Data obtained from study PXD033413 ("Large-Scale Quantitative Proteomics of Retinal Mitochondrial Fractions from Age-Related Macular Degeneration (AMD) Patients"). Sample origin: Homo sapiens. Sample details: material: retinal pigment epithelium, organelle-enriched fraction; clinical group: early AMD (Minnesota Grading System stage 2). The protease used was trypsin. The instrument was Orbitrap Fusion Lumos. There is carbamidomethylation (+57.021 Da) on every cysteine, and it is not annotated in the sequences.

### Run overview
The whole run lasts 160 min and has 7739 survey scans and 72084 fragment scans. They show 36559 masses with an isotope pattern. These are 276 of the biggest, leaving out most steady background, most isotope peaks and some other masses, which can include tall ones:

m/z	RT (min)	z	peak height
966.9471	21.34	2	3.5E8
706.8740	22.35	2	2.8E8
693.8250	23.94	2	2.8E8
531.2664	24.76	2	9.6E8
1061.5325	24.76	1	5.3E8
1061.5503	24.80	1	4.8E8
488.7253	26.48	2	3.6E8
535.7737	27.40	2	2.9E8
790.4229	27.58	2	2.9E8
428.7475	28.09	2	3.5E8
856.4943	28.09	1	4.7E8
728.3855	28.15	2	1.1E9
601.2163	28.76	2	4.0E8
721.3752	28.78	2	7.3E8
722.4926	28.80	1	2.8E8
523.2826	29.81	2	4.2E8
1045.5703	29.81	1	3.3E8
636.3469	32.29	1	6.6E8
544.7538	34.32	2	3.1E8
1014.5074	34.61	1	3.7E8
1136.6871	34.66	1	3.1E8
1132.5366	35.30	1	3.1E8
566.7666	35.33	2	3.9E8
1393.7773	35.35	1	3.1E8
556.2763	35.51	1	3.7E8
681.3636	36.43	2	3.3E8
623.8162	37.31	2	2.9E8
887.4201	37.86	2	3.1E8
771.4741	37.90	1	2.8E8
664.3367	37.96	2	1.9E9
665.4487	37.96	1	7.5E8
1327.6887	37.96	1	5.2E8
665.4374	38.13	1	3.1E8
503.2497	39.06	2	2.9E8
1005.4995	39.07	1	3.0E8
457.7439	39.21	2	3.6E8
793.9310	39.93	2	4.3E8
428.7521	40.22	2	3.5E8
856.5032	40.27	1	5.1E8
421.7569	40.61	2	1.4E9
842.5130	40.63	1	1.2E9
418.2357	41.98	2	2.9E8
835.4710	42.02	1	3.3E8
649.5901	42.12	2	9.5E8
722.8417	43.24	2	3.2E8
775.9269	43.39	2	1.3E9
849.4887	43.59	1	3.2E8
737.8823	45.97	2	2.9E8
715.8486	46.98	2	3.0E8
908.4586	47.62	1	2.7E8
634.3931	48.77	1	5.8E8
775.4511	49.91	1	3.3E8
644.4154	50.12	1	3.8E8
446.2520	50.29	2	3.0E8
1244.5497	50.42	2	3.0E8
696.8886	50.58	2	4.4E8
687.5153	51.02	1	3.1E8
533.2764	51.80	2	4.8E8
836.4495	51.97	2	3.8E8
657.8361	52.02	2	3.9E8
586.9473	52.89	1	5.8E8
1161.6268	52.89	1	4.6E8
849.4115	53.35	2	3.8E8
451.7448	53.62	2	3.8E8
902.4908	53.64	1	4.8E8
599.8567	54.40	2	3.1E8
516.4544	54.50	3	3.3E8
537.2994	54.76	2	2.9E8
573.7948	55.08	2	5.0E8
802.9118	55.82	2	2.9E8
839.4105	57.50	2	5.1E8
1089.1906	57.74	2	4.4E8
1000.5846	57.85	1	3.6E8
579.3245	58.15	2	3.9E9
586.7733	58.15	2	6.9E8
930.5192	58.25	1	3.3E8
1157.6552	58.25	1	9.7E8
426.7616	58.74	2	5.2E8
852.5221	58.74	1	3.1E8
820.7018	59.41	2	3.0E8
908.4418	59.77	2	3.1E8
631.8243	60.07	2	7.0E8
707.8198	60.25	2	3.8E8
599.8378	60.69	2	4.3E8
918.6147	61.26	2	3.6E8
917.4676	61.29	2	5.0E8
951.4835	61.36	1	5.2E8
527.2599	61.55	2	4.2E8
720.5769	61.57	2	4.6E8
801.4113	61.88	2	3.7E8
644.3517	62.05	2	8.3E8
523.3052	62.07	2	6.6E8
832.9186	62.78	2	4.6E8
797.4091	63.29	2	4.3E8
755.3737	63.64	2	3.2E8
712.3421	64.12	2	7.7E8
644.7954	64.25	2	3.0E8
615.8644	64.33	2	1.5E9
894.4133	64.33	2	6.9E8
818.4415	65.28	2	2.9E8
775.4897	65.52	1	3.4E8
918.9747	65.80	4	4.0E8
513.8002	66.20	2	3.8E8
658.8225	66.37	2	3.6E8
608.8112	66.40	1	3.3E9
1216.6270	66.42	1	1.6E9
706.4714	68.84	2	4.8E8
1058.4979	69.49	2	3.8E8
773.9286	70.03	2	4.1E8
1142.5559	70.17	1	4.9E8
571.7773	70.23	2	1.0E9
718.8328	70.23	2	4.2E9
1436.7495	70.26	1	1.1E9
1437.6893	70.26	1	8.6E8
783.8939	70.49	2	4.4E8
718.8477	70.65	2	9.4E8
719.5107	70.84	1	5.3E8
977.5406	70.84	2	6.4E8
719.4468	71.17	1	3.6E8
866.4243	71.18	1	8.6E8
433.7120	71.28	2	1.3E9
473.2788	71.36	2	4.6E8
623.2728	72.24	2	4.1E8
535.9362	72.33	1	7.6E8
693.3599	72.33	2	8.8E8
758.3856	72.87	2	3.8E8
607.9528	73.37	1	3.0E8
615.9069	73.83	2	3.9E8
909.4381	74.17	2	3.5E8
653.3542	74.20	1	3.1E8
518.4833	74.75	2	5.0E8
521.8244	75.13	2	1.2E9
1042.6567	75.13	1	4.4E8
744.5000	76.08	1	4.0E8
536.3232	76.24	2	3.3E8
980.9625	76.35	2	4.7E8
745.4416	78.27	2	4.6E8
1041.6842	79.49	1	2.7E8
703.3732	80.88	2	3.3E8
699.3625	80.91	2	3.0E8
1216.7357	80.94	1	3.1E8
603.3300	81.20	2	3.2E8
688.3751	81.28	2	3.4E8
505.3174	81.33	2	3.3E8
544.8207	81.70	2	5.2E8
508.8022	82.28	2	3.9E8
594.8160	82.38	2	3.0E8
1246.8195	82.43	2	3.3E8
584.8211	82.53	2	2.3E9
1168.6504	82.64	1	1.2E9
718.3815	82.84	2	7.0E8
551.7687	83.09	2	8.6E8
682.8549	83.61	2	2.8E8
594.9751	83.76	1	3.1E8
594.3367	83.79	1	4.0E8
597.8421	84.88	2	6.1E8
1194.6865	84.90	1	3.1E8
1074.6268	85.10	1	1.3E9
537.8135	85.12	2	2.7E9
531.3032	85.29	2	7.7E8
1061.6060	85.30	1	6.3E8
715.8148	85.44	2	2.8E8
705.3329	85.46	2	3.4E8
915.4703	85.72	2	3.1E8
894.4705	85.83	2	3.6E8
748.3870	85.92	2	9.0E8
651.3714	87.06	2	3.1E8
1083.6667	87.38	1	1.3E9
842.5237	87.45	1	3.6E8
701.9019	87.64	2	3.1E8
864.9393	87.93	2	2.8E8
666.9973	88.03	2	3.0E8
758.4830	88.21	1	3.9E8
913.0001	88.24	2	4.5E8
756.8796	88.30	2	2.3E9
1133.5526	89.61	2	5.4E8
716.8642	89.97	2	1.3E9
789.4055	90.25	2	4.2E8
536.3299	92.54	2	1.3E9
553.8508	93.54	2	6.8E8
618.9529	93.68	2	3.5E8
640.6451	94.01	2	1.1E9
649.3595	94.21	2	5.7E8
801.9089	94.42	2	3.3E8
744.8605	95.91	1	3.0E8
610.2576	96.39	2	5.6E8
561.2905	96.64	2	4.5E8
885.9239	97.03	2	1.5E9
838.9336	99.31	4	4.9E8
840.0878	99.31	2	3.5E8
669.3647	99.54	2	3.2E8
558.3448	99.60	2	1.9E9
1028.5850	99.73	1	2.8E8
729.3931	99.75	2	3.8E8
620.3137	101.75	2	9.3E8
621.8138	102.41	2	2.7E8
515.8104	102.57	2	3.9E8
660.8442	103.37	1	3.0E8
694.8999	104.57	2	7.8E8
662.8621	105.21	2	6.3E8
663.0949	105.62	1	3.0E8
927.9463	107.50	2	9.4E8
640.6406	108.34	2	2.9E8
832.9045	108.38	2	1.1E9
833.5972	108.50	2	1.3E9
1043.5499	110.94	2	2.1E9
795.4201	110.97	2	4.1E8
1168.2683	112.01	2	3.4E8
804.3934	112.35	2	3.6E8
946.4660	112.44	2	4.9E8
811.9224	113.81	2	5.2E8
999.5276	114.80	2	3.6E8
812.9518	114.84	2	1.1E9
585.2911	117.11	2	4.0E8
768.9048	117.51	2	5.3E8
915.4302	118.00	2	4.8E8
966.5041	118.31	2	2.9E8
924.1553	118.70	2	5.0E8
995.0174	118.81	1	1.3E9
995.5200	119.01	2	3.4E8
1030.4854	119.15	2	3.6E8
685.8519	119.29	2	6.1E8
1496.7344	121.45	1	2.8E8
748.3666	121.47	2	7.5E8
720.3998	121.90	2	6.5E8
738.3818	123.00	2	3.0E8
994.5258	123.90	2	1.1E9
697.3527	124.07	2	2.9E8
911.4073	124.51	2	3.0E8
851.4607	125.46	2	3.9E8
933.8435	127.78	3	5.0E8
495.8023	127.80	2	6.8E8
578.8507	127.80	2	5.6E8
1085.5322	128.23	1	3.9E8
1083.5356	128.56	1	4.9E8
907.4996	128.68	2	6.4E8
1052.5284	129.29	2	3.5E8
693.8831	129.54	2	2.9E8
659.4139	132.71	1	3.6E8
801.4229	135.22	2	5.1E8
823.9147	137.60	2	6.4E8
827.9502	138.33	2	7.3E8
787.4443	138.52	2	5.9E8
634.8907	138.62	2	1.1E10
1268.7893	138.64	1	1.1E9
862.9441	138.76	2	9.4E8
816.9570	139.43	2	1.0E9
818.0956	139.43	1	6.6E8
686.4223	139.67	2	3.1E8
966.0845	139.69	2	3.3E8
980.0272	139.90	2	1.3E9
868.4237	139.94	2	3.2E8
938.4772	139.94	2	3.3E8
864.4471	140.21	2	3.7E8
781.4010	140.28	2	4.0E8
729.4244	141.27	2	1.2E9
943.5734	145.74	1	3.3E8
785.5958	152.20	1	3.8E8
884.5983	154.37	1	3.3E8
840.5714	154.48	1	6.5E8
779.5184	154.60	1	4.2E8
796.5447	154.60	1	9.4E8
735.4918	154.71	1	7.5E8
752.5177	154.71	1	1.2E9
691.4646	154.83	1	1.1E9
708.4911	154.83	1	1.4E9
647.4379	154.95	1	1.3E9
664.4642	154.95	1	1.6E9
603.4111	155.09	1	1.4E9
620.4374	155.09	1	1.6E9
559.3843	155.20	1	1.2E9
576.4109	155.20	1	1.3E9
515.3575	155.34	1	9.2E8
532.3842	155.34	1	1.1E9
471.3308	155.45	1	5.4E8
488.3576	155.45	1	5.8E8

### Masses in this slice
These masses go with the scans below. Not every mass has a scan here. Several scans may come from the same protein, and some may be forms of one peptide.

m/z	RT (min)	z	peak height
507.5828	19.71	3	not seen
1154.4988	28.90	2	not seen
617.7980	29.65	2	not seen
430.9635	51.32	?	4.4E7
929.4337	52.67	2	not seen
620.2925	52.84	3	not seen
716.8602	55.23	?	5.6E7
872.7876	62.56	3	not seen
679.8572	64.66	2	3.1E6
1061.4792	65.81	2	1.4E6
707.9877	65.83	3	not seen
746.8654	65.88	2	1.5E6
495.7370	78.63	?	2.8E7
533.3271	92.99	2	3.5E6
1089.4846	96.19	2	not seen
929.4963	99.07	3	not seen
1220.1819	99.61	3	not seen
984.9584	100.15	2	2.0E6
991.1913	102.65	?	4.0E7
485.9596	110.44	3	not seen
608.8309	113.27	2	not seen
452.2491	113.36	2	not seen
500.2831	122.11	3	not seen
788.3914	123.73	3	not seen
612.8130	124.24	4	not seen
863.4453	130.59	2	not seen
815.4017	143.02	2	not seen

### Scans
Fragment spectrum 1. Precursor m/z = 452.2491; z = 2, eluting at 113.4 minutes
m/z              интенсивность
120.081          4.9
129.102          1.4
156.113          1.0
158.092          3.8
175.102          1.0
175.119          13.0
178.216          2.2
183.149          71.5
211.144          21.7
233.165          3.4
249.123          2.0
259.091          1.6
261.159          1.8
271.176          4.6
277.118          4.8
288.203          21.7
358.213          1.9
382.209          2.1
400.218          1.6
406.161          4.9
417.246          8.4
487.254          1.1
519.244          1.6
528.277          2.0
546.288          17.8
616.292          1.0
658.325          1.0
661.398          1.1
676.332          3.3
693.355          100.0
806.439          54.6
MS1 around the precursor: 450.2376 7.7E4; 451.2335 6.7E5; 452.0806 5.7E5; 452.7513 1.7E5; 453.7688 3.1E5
Matched peaks: 175.119 y1 +R, 288.203 y2 +L, 417.246 y3 +E, 546.288 y4 +E, 693.355 y5 +F, 806.439 y6 +L, 211.144 b2 +PL, 358.213 b3 +F, 487.254 b4 +E, 616.292 b5 +E, 158.092 y1-NH3, 271.176 y2-NH3, 400.218 y3-NH3, 528.277 y4-H2O, 676.332 y5-NH3, 183.149 a2, 233.165 internal LF-CO, 249.123 internal FE-CO, 259.091 internal EE, 261.159 internal LF, 277.118 internal FE, 406.161 internal FEE, 519.244 internal LFEE, 120.081 immonium F
Interpretation: PLFEELR - 99%

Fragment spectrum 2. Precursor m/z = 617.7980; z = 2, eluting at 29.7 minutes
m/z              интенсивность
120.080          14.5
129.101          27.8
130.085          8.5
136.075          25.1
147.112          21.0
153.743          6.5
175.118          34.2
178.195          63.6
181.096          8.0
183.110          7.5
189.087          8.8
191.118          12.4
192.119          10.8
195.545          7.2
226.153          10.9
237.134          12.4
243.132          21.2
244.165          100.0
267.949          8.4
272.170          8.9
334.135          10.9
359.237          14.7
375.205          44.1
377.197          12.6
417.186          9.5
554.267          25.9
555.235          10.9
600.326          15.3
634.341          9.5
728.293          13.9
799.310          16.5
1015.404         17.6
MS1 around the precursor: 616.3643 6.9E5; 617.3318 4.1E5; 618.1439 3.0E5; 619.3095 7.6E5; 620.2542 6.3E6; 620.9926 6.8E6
Matched peaks: no assignments
Interpretation: unidentified

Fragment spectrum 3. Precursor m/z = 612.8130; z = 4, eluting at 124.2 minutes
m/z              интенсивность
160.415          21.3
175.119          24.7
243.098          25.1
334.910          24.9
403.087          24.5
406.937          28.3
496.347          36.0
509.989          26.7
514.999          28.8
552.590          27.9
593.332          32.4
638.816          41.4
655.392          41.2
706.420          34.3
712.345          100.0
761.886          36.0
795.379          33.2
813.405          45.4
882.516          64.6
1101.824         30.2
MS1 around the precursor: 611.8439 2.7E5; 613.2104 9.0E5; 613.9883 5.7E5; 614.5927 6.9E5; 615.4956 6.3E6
Matched peaks: 175.119 y1 +R, 638.816 y11²⁺, 712.345 y12²⁺ +F, 761.886 y13²⁺ +V, 813.405 b7, 795.379 b7-H2O
Interpretation: QVLDLEDLVFTQGSHFMANKR - 90%

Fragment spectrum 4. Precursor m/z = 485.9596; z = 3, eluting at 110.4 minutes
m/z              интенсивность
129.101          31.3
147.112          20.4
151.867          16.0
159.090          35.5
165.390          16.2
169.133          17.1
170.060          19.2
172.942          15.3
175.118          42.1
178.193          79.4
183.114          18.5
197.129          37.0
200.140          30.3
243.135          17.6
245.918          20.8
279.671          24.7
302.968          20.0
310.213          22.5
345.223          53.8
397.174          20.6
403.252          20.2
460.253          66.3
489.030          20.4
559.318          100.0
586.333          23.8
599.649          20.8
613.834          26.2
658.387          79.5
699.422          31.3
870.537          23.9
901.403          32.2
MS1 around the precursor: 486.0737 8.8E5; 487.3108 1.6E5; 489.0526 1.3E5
Matched peaks: 175.118 y1 +R, 345.223 y3 +LG, 460.253 y4 +D, 559.318 y5 +V, 658.387 y6 +V, 870.537 y8 +LV, 586.333 b5, 699.422 b6 +L, 169.133 internal PV-CO, 197.129 internal PV, 310.213 internal PVL
Interpretation: FKNPVLVVVDLGR - 99%

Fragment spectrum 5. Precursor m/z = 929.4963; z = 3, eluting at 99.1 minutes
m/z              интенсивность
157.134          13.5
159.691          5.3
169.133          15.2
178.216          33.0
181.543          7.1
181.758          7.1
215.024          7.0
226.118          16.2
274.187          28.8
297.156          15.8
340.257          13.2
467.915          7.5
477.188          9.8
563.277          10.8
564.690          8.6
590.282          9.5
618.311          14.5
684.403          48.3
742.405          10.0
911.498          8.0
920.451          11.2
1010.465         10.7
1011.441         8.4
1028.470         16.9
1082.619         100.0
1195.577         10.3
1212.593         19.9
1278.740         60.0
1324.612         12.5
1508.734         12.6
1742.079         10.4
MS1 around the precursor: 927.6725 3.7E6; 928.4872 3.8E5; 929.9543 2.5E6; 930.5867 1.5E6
Matched peaks: 274.187 y2 +VR, 684.403 y6, 1082.619 y10, 1278.740 y12 +PV, 1212.593 b12, 1508.734 b15 +PQA, 1195.577 b12-NH3, 157.134 a2, 226.118 internal PQ, 297.156 internal PQA
Interpretation: AIPTVNHSGTFSPQAPVPTTVPVVDVR - 60%; anything else - 40%

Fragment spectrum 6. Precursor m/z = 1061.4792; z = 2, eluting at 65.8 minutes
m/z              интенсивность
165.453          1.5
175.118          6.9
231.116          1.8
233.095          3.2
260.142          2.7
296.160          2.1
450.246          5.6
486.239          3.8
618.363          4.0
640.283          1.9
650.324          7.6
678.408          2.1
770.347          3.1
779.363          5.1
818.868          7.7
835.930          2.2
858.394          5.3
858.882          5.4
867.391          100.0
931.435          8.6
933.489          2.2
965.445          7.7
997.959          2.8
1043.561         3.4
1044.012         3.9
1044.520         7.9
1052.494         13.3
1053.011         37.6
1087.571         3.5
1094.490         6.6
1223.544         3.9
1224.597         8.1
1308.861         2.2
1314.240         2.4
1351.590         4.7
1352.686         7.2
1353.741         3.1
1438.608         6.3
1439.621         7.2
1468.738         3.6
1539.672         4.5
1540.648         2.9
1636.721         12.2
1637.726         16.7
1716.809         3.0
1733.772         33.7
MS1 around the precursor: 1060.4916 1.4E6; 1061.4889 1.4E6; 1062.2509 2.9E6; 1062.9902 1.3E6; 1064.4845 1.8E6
Matched peaks: 175.118 y1 +R, 450.246 y3 +FQ, 650.324 y5 +AE, 779.363 y6 +E, 965.445 y7 +W, 1094.490 y8 +E, 1223.544 y9 +E, 1351.590 y10 +Q, 1438.608 y11 +S, 1539.672 y12 +T, 770.347 y12²⁺, 1636.721 y13 +P, 818.868 y13²⁺, 1733.772 y14 +P, 867.391 y14²⁺, 931.435 y15²⁺ +K, 486.239 b4, 858.394 y14-H2O²⁺, 858.882 y14-NH3²⁺, 233.095 a2, 260.142 internal MK, 296.160 internal PPT, 1439.621 y11 13C, 1637.726 y13 13C
Interpretation: EMKPPTSQEEWEAEFQR - 99%

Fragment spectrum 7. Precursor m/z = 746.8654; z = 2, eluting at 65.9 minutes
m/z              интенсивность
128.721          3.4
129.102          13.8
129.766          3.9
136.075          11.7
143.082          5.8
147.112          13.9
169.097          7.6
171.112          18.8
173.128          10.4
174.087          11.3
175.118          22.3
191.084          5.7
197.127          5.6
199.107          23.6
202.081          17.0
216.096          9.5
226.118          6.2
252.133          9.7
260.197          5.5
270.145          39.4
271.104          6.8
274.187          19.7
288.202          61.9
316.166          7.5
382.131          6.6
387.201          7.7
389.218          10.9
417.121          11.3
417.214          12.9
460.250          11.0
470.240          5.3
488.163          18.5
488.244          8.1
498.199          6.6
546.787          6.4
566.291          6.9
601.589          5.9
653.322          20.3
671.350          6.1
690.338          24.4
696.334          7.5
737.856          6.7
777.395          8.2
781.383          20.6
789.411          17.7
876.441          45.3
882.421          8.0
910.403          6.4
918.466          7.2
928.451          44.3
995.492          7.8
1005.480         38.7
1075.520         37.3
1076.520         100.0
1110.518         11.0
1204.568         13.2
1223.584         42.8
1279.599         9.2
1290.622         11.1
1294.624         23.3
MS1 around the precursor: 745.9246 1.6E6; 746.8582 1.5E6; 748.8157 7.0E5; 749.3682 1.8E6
Matched peaks: no assignments
Interpretation: unidentified

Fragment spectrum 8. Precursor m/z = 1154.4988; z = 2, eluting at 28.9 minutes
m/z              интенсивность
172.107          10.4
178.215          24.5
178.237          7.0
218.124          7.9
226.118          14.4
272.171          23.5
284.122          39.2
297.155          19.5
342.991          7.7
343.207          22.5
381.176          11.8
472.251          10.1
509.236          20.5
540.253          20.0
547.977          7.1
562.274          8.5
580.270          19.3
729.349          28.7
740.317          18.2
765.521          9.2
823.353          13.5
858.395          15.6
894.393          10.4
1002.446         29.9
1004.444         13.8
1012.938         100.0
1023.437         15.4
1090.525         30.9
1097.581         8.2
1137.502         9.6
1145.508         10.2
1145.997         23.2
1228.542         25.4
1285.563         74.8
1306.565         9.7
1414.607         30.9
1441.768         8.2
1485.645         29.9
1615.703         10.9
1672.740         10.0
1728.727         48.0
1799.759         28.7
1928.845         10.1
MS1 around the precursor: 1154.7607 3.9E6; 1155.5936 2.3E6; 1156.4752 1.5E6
Matched peaks: no assignments
Interpretation: no reliable match

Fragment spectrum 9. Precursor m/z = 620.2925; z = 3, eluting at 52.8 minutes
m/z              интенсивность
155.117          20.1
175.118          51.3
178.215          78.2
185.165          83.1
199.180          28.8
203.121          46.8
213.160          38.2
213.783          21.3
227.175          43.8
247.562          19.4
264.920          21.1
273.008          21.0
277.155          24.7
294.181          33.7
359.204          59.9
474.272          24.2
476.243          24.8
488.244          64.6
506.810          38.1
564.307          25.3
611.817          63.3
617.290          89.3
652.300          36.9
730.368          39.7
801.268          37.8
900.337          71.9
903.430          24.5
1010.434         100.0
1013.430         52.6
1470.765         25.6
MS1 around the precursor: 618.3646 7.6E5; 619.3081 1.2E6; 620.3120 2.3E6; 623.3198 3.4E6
Matched peaks: 175.118 y1 +R, 359.204 y3 +PS, 488.244 y4 +E, 617.290 y5 +E, 730.368 y6 +L, 213.160 b2 +IV, 185.165 a2
Interpretation: IVPTDMNDQNLEEPSR at M+1 - 90%

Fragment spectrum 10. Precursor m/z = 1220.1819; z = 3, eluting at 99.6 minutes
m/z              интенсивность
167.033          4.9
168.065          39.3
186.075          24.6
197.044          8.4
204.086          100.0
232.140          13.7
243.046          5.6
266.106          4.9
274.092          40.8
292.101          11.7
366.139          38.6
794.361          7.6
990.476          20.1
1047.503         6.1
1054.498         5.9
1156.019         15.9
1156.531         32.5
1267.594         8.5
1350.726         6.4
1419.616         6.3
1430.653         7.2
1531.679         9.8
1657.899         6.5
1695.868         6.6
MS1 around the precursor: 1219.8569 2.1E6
Matched peaks: 232.140 y2 +GR, 794.361 y6, 990.476 y8 +PV, 1267.594 y10 +NY, 1430.653 y11 +Y, 1531.679 y12 +T, 168.065 ox HexNAc-2H2O, 186.075 ox HexNAc-H2O, 204.086 ox HexNAc, 274.092 ox NeuAc-H2O, 292.101 ox NeuAc, 366.139 ox HexHexNAc, 1054.498 Y0²⁺, 1156.019 Y1²⁺, 1419.616 Y4²⁺
Interpretation: YSLN(+1548.54)VTYNYPVHYFDGR at M+2 - 90%

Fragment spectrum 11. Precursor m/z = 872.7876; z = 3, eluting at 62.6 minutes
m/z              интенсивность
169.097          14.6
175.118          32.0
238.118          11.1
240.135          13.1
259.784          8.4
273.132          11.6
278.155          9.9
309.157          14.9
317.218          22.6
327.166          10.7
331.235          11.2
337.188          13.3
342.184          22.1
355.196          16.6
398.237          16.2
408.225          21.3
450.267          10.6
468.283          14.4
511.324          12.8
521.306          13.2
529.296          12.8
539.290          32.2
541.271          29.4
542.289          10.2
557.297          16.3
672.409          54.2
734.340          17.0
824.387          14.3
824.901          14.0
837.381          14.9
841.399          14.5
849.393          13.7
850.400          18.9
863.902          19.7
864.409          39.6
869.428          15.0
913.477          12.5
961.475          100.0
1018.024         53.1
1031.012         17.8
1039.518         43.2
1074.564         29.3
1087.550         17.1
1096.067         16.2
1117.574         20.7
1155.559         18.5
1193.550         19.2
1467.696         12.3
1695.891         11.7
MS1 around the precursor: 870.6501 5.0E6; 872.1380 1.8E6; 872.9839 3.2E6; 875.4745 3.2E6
Matched peaks: 175.118 y1 +R, 541.271 y5, 864.409 y8 +PPE, 961.475 y9 +P, 1155.559 y11 +GH, 869.428 y16²⁺, 1039.518 y20²⁺, 1096.067 y21²⁺ +L, 169.097 b2 +AP, 240.135 b3 +A, 327.166 b4 +S, 1031.012 y20-NH3²⁺, 1087.550 y21-NH3²⁺, 309.157 b4-H2O, 408.225 b5-H2O, 521.306 b6-H2O, 355.196 internal PASV, 468.283 internal PASVL
Interpretation: APASVLPAATPR(+0.98)QSLGHPPPEPGPDR - 75%; APASVLPAATPRQ(+0.98)SLGHPPPEPGPDR - 15%

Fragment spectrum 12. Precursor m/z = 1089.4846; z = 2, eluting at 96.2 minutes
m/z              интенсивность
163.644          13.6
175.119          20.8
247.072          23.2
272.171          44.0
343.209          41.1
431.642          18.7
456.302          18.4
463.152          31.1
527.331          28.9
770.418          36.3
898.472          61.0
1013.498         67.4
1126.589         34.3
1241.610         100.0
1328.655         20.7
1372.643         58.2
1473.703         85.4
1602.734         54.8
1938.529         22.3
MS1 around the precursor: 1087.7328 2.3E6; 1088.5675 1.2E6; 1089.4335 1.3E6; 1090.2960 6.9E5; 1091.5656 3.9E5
Matched peaks: 175.119 y1 +R, 272.171 y2 +P, 343.209 y3 +A, 456.302 y4 +L, 527.331 y5 +A, 770.418 y8 +GGE, 898.472 y9 +Q, 1013.498 y10 +D, 1126.589 y11 +L, 1241.610 y12 +D, 1372.643 y13 +M, 1473.703 y14 +T, 1602.734 y15 +E, 247.072 b2 +MD, 463.152 b4 +TD
Interpretation: MDTDLETMDLDQGGEALAPR - 99%

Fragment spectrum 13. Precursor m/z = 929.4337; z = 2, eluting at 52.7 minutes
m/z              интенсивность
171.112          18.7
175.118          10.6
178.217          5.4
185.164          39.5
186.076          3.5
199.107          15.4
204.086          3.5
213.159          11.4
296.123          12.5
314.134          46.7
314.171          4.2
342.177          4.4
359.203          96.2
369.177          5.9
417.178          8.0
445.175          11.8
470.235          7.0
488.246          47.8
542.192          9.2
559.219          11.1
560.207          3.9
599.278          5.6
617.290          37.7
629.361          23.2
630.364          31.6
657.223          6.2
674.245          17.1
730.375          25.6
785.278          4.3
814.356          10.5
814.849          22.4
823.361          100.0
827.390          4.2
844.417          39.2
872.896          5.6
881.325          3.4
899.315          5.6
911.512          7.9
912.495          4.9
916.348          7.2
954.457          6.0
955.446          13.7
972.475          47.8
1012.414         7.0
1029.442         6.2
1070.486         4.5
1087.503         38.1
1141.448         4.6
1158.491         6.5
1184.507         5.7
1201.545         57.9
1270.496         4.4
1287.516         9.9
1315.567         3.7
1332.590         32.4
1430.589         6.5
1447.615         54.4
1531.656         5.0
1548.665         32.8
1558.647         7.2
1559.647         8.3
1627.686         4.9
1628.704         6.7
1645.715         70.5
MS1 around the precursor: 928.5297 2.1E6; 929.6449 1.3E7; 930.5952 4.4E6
Matched peaks: 175.118 y1 +R, 359.203 y3 +PS, 488.246 y4 +E, 617.290 y5 +E, 730.375 y6 +L, 844.417 y7 +N, 972.475 y8 +Q, 1087.503 y9 +D, 1201.545 y10 +N, 1332.590 y11 +M, 1447.615 y12 +D, 1548.665 y13 +T, 1645.715 y14 +P, 823.361 y14²⁺, 872.896 y15²⁺ +V, 213.159 b2 +IV, 342.177 y3-NH3, 470.235 y4-H2O, 599.278 y5-H2O, 827.390 y7-NH3, 954.457 y8-H2O, 955.446 y8-NH3, 1315.567 y11-NH3, 1430.589 y12-NH3, 814.356 y14-H2O²⁺, 814.849 y14-NH3²⁺, 185.164 a2, 171.112 internal PT-CO, 199.107 internal PT, 296.123 internal PTD-H2O, 314.134 internal PTD, 445.175 internal PTDM, 559.219 internal PTDMN, 674.245 internal PTDMND
Interpretation: IVPTDMNDQNLEEPSR - 99%

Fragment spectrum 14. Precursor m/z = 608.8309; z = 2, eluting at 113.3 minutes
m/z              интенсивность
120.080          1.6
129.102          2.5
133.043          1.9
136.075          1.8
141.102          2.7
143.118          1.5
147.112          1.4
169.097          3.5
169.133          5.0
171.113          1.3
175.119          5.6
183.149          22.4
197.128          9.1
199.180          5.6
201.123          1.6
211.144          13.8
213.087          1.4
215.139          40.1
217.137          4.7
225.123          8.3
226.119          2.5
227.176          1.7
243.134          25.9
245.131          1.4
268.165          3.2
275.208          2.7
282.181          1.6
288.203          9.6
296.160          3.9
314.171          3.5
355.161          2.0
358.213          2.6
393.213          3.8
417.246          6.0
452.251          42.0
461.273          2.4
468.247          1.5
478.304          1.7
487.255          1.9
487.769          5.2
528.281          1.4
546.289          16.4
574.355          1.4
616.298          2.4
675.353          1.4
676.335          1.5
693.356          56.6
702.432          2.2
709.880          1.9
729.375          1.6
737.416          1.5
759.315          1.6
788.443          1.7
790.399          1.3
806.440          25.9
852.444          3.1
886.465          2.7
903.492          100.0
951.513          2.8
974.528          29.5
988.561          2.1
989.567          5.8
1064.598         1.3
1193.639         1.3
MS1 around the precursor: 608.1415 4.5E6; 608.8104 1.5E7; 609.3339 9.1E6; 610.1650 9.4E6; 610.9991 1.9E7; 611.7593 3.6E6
Relative to scan 1, the neutral mass is about 313.16 Da heavier. The peaks in common include that scan's y1, y2, y3, y4, y5 and y6.
Matched peaks: 175.119 y1 +R, 288.203 y2 +L, 417.246 y3 +E, 546.289 y4 +E, 693.356 y5 +F, 806.440 y6 +L, 903.492 y7 +P, 452.251 y7²⁺, 974.528 y8 +A, 487.769 y8²⁺, 243.134 b2 +EL, 314.171 b3 +A, 528.281 y4-H2O, 676.335 y5-NH3, 886.465 y7-NH3, 225.123 b2-H2O, 296.160 b3-H2O, 393.213 b4-H2O, 215.139 a2, 141.102 internal AP-CO, 169.097 internal AP, 183.149 internal PL-CO, 211.144 internal PL, 282.181 internal LAP, 358.213 internal PLF, 487.255 internal PLFE, 616.298 internal PLFEE, 120.080 immonium F
Interpretation: ELAPLFEELR - 99%

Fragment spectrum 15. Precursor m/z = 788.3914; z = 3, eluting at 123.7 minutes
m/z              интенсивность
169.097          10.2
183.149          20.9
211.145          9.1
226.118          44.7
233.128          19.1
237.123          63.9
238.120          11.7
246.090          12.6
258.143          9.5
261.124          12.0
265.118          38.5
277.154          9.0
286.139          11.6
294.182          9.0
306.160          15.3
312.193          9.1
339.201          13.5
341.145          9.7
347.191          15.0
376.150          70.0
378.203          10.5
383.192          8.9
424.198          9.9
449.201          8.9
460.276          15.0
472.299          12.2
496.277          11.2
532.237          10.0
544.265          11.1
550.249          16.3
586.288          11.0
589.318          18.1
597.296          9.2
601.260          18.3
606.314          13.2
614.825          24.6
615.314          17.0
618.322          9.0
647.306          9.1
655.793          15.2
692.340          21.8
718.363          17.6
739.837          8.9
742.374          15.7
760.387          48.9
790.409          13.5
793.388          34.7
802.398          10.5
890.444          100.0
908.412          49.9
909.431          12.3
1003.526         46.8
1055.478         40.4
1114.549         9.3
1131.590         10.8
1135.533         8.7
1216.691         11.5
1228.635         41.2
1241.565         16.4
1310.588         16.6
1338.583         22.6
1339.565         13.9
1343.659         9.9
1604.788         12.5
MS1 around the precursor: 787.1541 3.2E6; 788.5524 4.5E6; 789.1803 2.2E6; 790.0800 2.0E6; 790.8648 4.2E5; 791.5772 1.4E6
Matched peaks: 347.191 y3 +AEK, 460.276 y4 +L, 589.318 y5 +E, 718.363 y6 +E, 890.444 y8 +TA, 1003.526 y9 +I, 1131.590 y10 +Q, 1228.635 y11 +P, 614.825 y11²⁺, 1343.659 y12 +D, 802.398 y14²⁺ +PY, 265.118 b2 +TY, 378.203 b3 +L, 550.249 b5 +GD, 647.306 b6 +P, 760.387 b7 +I, 1135.533 b10 +PYD, 258.143 y2-H2O, 1114.549 y10-NH3, 606.314 y11-NH3²⁺, 793.388 y14-H2O²⁺, 532.237 b5-H2O, 742.374 b7-H2O, 237.123 a2, 183.149 internal PI-CO, 211.145 internal PI, 226.118 internal PQ, 233.128 internal PY-CO, 261.124 internal PY, 277.154 internal YL, 286.139 internal LGD, 339.201 internal PQI, 341.145 internal DPQ, 376.150 internal PYD, 383.192 internal LGDP, 449.201 internal YLGD, 586.288 internal PIPYD, 601.260 internal PYDPQ
Interpretation: TYLGDPIPYDPQITAEELAEK - 99%

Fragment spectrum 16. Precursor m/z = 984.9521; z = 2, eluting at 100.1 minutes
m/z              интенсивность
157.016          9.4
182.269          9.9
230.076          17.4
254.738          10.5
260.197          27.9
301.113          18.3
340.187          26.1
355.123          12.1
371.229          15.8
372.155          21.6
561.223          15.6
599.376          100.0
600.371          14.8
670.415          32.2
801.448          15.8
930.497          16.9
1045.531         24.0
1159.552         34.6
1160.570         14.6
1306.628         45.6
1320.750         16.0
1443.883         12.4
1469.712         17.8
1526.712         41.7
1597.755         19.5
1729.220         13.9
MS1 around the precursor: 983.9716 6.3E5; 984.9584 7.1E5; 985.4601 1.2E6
Matched peaks: 599.376 y5, 670.415 y6 +A, 801.448 y7 +M, 930.497 y8 +E, 1045.531 y9 +D, 1159.552 y10 +N, 1306.628 y11 +F, 1469.712 y12 +Y, 1526.712 y13 +G, 1597.755 y14 +A, 372.155 b4, 371.229 y3-H2O, 355.123 b4-NH3, 230.076 internal ND, 301.113 internal AND
Interpretation: AANDAGYFNDEMAPIE(+14.02)VK - 40%; AANDAGYFNDEMAPIEVK(+14.02) - 30%; anything else - 30%

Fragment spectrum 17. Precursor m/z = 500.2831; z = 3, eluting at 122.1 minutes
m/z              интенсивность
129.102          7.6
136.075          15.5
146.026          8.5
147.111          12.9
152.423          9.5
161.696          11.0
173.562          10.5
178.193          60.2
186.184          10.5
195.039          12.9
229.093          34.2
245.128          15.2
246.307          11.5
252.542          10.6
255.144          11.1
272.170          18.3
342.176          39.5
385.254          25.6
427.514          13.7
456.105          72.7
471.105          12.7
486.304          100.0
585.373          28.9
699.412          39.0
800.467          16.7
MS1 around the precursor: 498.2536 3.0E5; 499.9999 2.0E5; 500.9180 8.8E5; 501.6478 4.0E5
Matched peaks: 272.170 y2 +PR, 385.254 y3 +L, 486.304 y4 +T, 585.373 y5 +V, 699.412 y6 +N, 800.467 y7 +T, 229.093 b2 +NN, 342.176 b3 +L, 255.144 y2-NH3, 245.128 internal PF
Interpretation: NNLPFLTNVTLPR - 99%

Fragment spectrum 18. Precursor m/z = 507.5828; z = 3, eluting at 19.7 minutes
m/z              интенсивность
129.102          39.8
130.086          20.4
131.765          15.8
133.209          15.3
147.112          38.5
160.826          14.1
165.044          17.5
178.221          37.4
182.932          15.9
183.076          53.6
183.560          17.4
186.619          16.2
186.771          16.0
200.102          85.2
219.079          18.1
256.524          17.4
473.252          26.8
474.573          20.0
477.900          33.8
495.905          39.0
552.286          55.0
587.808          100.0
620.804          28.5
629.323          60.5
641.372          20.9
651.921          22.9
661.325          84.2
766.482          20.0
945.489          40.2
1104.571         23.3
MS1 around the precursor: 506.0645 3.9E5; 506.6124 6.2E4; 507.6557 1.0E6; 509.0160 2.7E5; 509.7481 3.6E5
Matched peaks: 147.112 y1 +K, 945.489 y9, 473.252 y9²⁺, 552.286 y11²⁺ +SA, 587.808 y12²⁺ +A, 661.325 y13²⁺ +M(+15.99), 200.102 b2 +AQ, 129.102 y1-H2O, 130.086 y1-NH3, 629.323 y13-CH4SO²⁺, 183.076 b2-NH3, 219.079 internal M(+15.99)A
Interpretation: AQM(+15.99)ASAGQGKEEAVK - 90%

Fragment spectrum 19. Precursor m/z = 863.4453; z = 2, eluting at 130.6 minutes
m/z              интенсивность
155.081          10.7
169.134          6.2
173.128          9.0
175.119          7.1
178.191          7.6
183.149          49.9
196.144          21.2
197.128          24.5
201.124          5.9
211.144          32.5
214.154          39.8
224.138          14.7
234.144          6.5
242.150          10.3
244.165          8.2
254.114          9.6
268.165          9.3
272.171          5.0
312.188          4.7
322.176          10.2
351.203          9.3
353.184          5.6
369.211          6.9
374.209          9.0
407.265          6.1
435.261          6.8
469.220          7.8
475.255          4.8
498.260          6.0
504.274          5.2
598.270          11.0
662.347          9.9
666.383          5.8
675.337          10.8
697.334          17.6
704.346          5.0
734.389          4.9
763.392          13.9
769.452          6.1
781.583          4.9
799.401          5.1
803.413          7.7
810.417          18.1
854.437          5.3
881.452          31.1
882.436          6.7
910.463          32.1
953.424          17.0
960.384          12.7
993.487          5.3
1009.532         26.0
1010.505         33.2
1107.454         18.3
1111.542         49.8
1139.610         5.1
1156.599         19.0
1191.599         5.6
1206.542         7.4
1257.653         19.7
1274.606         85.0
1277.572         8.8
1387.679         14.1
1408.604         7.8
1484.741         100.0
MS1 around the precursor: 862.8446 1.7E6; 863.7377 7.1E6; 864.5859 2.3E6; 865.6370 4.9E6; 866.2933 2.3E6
Matched peaks: 175.119 y1 +R, 469.220 y3 +MY, 598.270 y4 +E, 697.334 y5 +V, 810.417 y6 +I, 881.452 y7 +A, 1010.505 y8 +E, 1111.542 y9 +T, 1274.606 y10 +Y, 1387.679 y11 +I, 1484.741 y12 +P, 242.150 b2 +QL, 1257.653 b11, 224.138 b2-H2O, 322.176 b3-NH3, 435.261 b4-NH3, 214.154 a2, 854.437 precursor-H2O²⁺, 183.149 internal LP-CO, 211.144 internal LP, 374.209 internal PIY, 475.255 internal PIYT, 675.337 internal PIYTEA
Interpretation: QLPIYTEAIVEMYR - 99%
Looks chimeric with: SIGPLTFVFTGTGNVSK, 2+, precursor 862.96. Ions: 201.124 b2, 234.144 y2, 504.274 y5, 662.347 y7, 763.392 y8, 910.463 y9, 1009.532 y10, 1156.599 y11

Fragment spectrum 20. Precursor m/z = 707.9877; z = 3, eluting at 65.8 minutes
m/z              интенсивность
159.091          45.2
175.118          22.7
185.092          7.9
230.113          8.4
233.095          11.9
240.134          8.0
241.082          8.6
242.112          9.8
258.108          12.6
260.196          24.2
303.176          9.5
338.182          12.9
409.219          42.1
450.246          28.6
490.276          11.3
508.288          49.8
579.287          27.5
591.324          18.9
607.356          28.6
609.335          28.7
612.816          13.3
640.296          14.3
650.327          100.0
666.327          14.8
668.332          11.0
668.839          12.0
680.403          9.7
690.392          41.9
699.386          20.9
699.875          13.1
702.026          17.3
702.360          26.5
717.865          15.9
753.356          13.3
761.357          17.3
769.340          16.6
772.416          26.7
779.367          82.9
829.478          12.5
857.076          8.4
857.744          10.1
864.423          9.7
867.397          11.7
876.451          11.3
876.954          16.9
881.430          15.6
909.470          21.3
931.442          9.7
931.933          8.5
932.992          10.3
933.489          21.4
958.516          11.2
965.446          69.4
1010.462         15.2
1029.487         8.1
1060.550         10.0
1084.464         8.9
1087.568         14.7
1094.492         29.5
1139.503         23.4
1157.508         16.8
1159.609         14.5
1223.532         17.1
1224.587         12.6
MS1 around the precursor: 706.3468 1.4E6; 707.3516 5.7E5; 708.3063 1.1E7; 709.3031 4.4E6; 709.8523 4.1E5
The same neutral mass as scan 6, in a different charge state and at about the same time. The peaks in common include scan 6's y3, y5, y6, y7, y8, y9, y14²⁺ and y15²⁺.
Matched peaks: 175.118 y1 +R, 303.176 y2 +Q, 450.246 y3 +F, 579.287 y4 +E, 650.327 y5 +A, 779.367 y6 +E, 965.446 y7 +W, 1094.492 y8 +E, 1223.532 y9 +E, 867.397 y14²⁺, 931.442 y15²⁺ +K, 1157.508 b10, 761.357 y6-H2O, 666.327 b6-H2O, 753.356 b7-H2O, 881.430 b8-H2O, 1010.462 b9-H2O, 1139.503 b10-H2O, 233.095 a2, 230.113 internal QE-CO, 258.108 internal QE, 640.296 internal PPTSQE, 159.091 immonium W
Interpretation: EMKPPTSQEEWEAEFQR - 99%

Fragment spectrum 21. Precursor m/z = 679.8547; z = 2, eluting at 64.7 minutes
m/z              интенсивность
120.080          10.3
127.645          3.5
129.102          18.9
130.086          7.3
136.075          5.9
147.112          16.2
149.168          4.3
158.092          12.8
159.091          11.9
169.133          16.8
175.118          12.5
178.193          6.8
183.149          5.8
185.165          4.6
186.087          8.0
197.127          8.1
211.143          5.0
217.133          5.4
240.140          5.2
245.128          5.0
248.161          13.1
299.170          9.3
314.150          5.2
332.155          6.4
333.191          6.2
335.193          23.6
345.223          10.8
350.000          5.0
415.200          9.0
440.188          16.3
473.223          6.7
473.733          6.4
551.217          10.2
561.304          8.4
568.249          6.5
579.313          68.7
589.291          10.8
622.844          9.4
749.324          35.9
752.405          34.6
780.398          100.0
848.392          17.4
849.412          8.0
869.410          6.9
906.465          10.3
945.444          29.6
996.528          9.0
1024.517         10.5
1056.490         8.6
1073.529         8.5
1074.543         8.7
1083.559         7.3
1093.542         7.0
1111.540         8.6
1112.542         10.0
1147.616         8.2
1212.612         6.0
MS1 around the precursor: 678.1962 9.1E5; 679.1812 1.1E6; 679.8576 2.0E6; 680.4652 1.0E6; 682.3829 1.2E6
Matched peaks: 147.112 y1 +K, 248.161 y2 +T, 335.193 y3 +S, 579.313 y5 +PF, 440.188 b4, 568.249 b5 +Q, 780.398 b7 +LV, 1024.517 b9 +PF, 1111.540 b10 +S, 1212.612 b11 +T, 129.102 y1-H2O, 130.086 y1-NH3, 561.304 y5-H2O, 1074.543 y10-NH3, 551.217 b5-NH3, 1093.542 b10-H2O, 752.405 a7, 996.528 a9, 1083.559 a10, 169.133 internal VP-CO, 197.127 internal VP, 217.133 internal PF-CO, 245.128 internal PF, 120.080 immonium F, 1112.542 b10 13C
Interpretation: (-17.03)-QRGDQLVPFSTK - 99%

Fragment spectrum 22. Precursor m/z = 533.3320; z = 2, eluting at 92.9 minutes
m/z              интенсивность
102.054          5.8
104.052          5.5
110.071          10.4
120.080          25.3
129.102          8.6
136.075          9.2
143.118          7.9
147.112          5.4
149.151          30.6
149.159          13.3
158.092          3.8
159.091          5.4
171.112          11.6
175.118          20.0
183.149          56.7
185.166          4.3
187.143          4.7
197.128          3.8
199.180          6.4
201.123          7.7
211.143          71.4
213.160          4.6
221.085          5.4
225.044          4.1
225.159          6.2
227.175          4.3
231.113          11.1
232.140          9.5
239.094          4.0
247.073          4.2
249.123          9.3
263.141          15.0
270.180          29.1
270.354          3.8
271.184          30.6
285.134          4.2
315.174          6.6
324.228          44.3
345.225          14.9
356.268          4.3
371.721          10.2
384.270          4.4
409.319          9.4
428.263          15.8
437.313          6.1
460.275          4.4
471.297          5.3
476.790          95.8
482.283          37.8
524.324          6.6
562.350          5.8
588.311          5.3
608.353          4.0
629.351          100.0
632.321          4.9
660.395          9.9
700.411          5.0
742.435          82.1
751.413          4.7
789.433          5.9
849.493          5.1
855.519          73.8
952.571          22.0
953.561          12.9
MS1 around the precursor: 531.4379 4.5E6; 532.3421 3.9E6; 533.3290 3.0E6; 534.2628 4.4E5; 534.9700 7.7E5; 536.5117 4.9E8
Matched peaks: 175.118 y1 +R, 232.140 y2 +G, 345.225 y3 +L, 482.283 y4 +H, 629.351 y5 +F, 742.435 y6 +I, 371.721 y6²⁺, 855.519 y7 +L, 428.263 y7²⁺, 952.571 y8 +P, 476.790 y8²⁺, 211.143 b2 +LP, 324.228 b3 +L, 437.313 b4 +I, 158.092 y1-NH3, 183.149 a2, 409.319 a4, 524.324 precursor-H2O²⁺, 143.118 internal LG-CO, 171.112 internal LG, 199.180 internal LI-CO, 227.175 internal LI, 285.134 internal FH, 471.297 internal PLIF, 608.353 internal PLIFH, 110.071 immonium H, 120.080 immonium F
Interpretation: LPLIFHLGR - 99%

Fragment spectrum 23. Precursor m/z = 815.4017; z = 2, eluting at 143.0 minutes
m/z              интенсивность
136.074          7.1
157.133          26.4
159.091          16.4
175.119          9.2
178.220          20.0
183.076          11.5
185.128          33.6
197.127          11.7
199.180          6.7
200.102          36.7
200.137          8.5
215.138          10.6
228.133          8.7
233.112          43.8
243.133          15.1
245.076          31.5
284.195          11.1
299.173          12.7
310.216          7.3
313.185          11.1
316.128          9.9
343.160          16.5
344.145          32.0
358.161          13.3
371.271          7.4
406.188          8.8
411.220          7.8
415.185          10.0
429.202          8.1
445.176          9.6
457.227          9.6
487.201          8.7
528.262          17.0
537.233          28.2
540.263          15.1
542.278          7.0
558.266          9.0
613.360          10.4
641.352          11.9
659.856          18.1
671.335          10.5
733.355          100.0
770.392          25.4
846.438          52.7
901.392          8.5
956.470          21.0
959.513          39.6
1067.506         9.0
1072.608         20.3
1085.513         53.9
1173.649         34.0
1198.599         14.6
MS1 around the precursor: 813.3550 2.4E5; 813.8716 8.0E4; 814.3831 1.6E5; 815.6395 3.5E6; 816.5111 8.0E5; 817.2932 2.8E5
Matched peaks: 233.112 y2 +VD, 185.128 b2 +AL, 284.195 b3 +V, 528.262 b5 +DE, 641.352 b6 +L, 770.392 b7 +E, 956.470 b8 +W, 1085.513 b9 +E, 1198.599 b10 +I, 343.160 y3-H2O, 344.145 y3-NH3, 415.185 y4-NH3, 1067.506 b9-H2O, 157.133 a2, 299.173 internal AQV, 313.185 internal IAQ, 358.161 internal DEL, 457.227 internal LVDE, 487.201 internal DELE, 159.091 immonium W
Interpretation: ALVDELEWEIAQVD - 99%

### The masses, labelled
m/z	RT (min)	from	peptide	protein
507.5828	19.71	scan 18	AQM(+15.99)ASAGQGKEEAVK	MYH14
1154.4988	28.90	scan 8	unknown	-
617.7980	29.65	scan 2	unknown	-
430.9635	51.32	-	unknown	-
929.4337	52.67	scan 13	IVPTDMNDQNLEEPSR	ALG9
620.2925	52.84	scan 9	IVPTDMNDQNLEEPSR at M+1	ALG9
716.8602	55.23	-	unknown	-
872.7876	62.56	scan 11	APASVLPAATPR(+0.98)QSLGHPPPEPGPDR (site uncertain)	PRKAR2A
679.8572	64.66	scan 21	(-17.03)-QRGDQLVPFSTK	TMEM43
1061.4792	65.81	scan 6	EMKPPTSQEEWEAEFQR	COX15
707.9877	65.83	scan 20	EMKPPTSQEEWEAEFQR	COX15
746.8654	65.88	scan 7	unknown	-
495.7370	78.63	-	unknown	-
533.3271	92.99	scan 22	LPLIFHLGR	GALNS
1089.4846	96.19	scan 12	MDTDLETMDLDQGGEALAPR	SNRNP200
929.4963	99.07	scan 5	AIPTVNHSGTFSPQAPVPTTVPVVDVR (uncertain)	PKN2, if the peptide is right
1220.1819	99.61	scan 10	YSLN(+1548.54)VTYNYPVHYFDGR at M+2	TMEM30A
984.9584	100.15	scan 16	AANDAGYFNDEMAPIE(+14.02)VK (only a guess)	ACAA2, if the peptide is right
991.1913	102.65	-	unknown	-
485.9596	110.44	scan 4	FKNPVLVVVDLGR	VPS13D
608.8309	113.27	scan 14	ELAPLFEELR	LAMTOR3
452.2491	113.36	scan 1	PLFEELR	LAMTOR3
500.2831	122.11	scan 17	NNLPFLTNVTLPR	LPGAT1
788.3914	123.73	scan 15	TYLGDPIPYDPQITAEELAEK	TMEM68
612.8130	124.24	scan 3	QVLDLEDLVFTQGSHFMANKR	SNRNP200
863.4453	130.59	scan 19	QLPIYTEAIVEMYR	MYH14
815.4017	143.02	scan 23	ALVDELEWEIAQVD	CNPY2

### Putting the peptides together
- Scans 1 and 14: 2 peptides of Ragulator complex protein LAMTOR3 (LAMTOR3, Q9UHA4). These scans cover residues 109-118 of its 124 residues.
- Scans 3 and 12: 2 peptides of U5 small nuclear ribonucleoprotein 200 kDa helicase (SNRNP200, O75643). These scans cover residues 387-427 of its 2136 residues.
- Scans 18 and 19: 2 peptides of Myosin-14 (MYH14, Q7Z406). These scans cover residues 150-163 and 1648-1662 of its 1995 residues.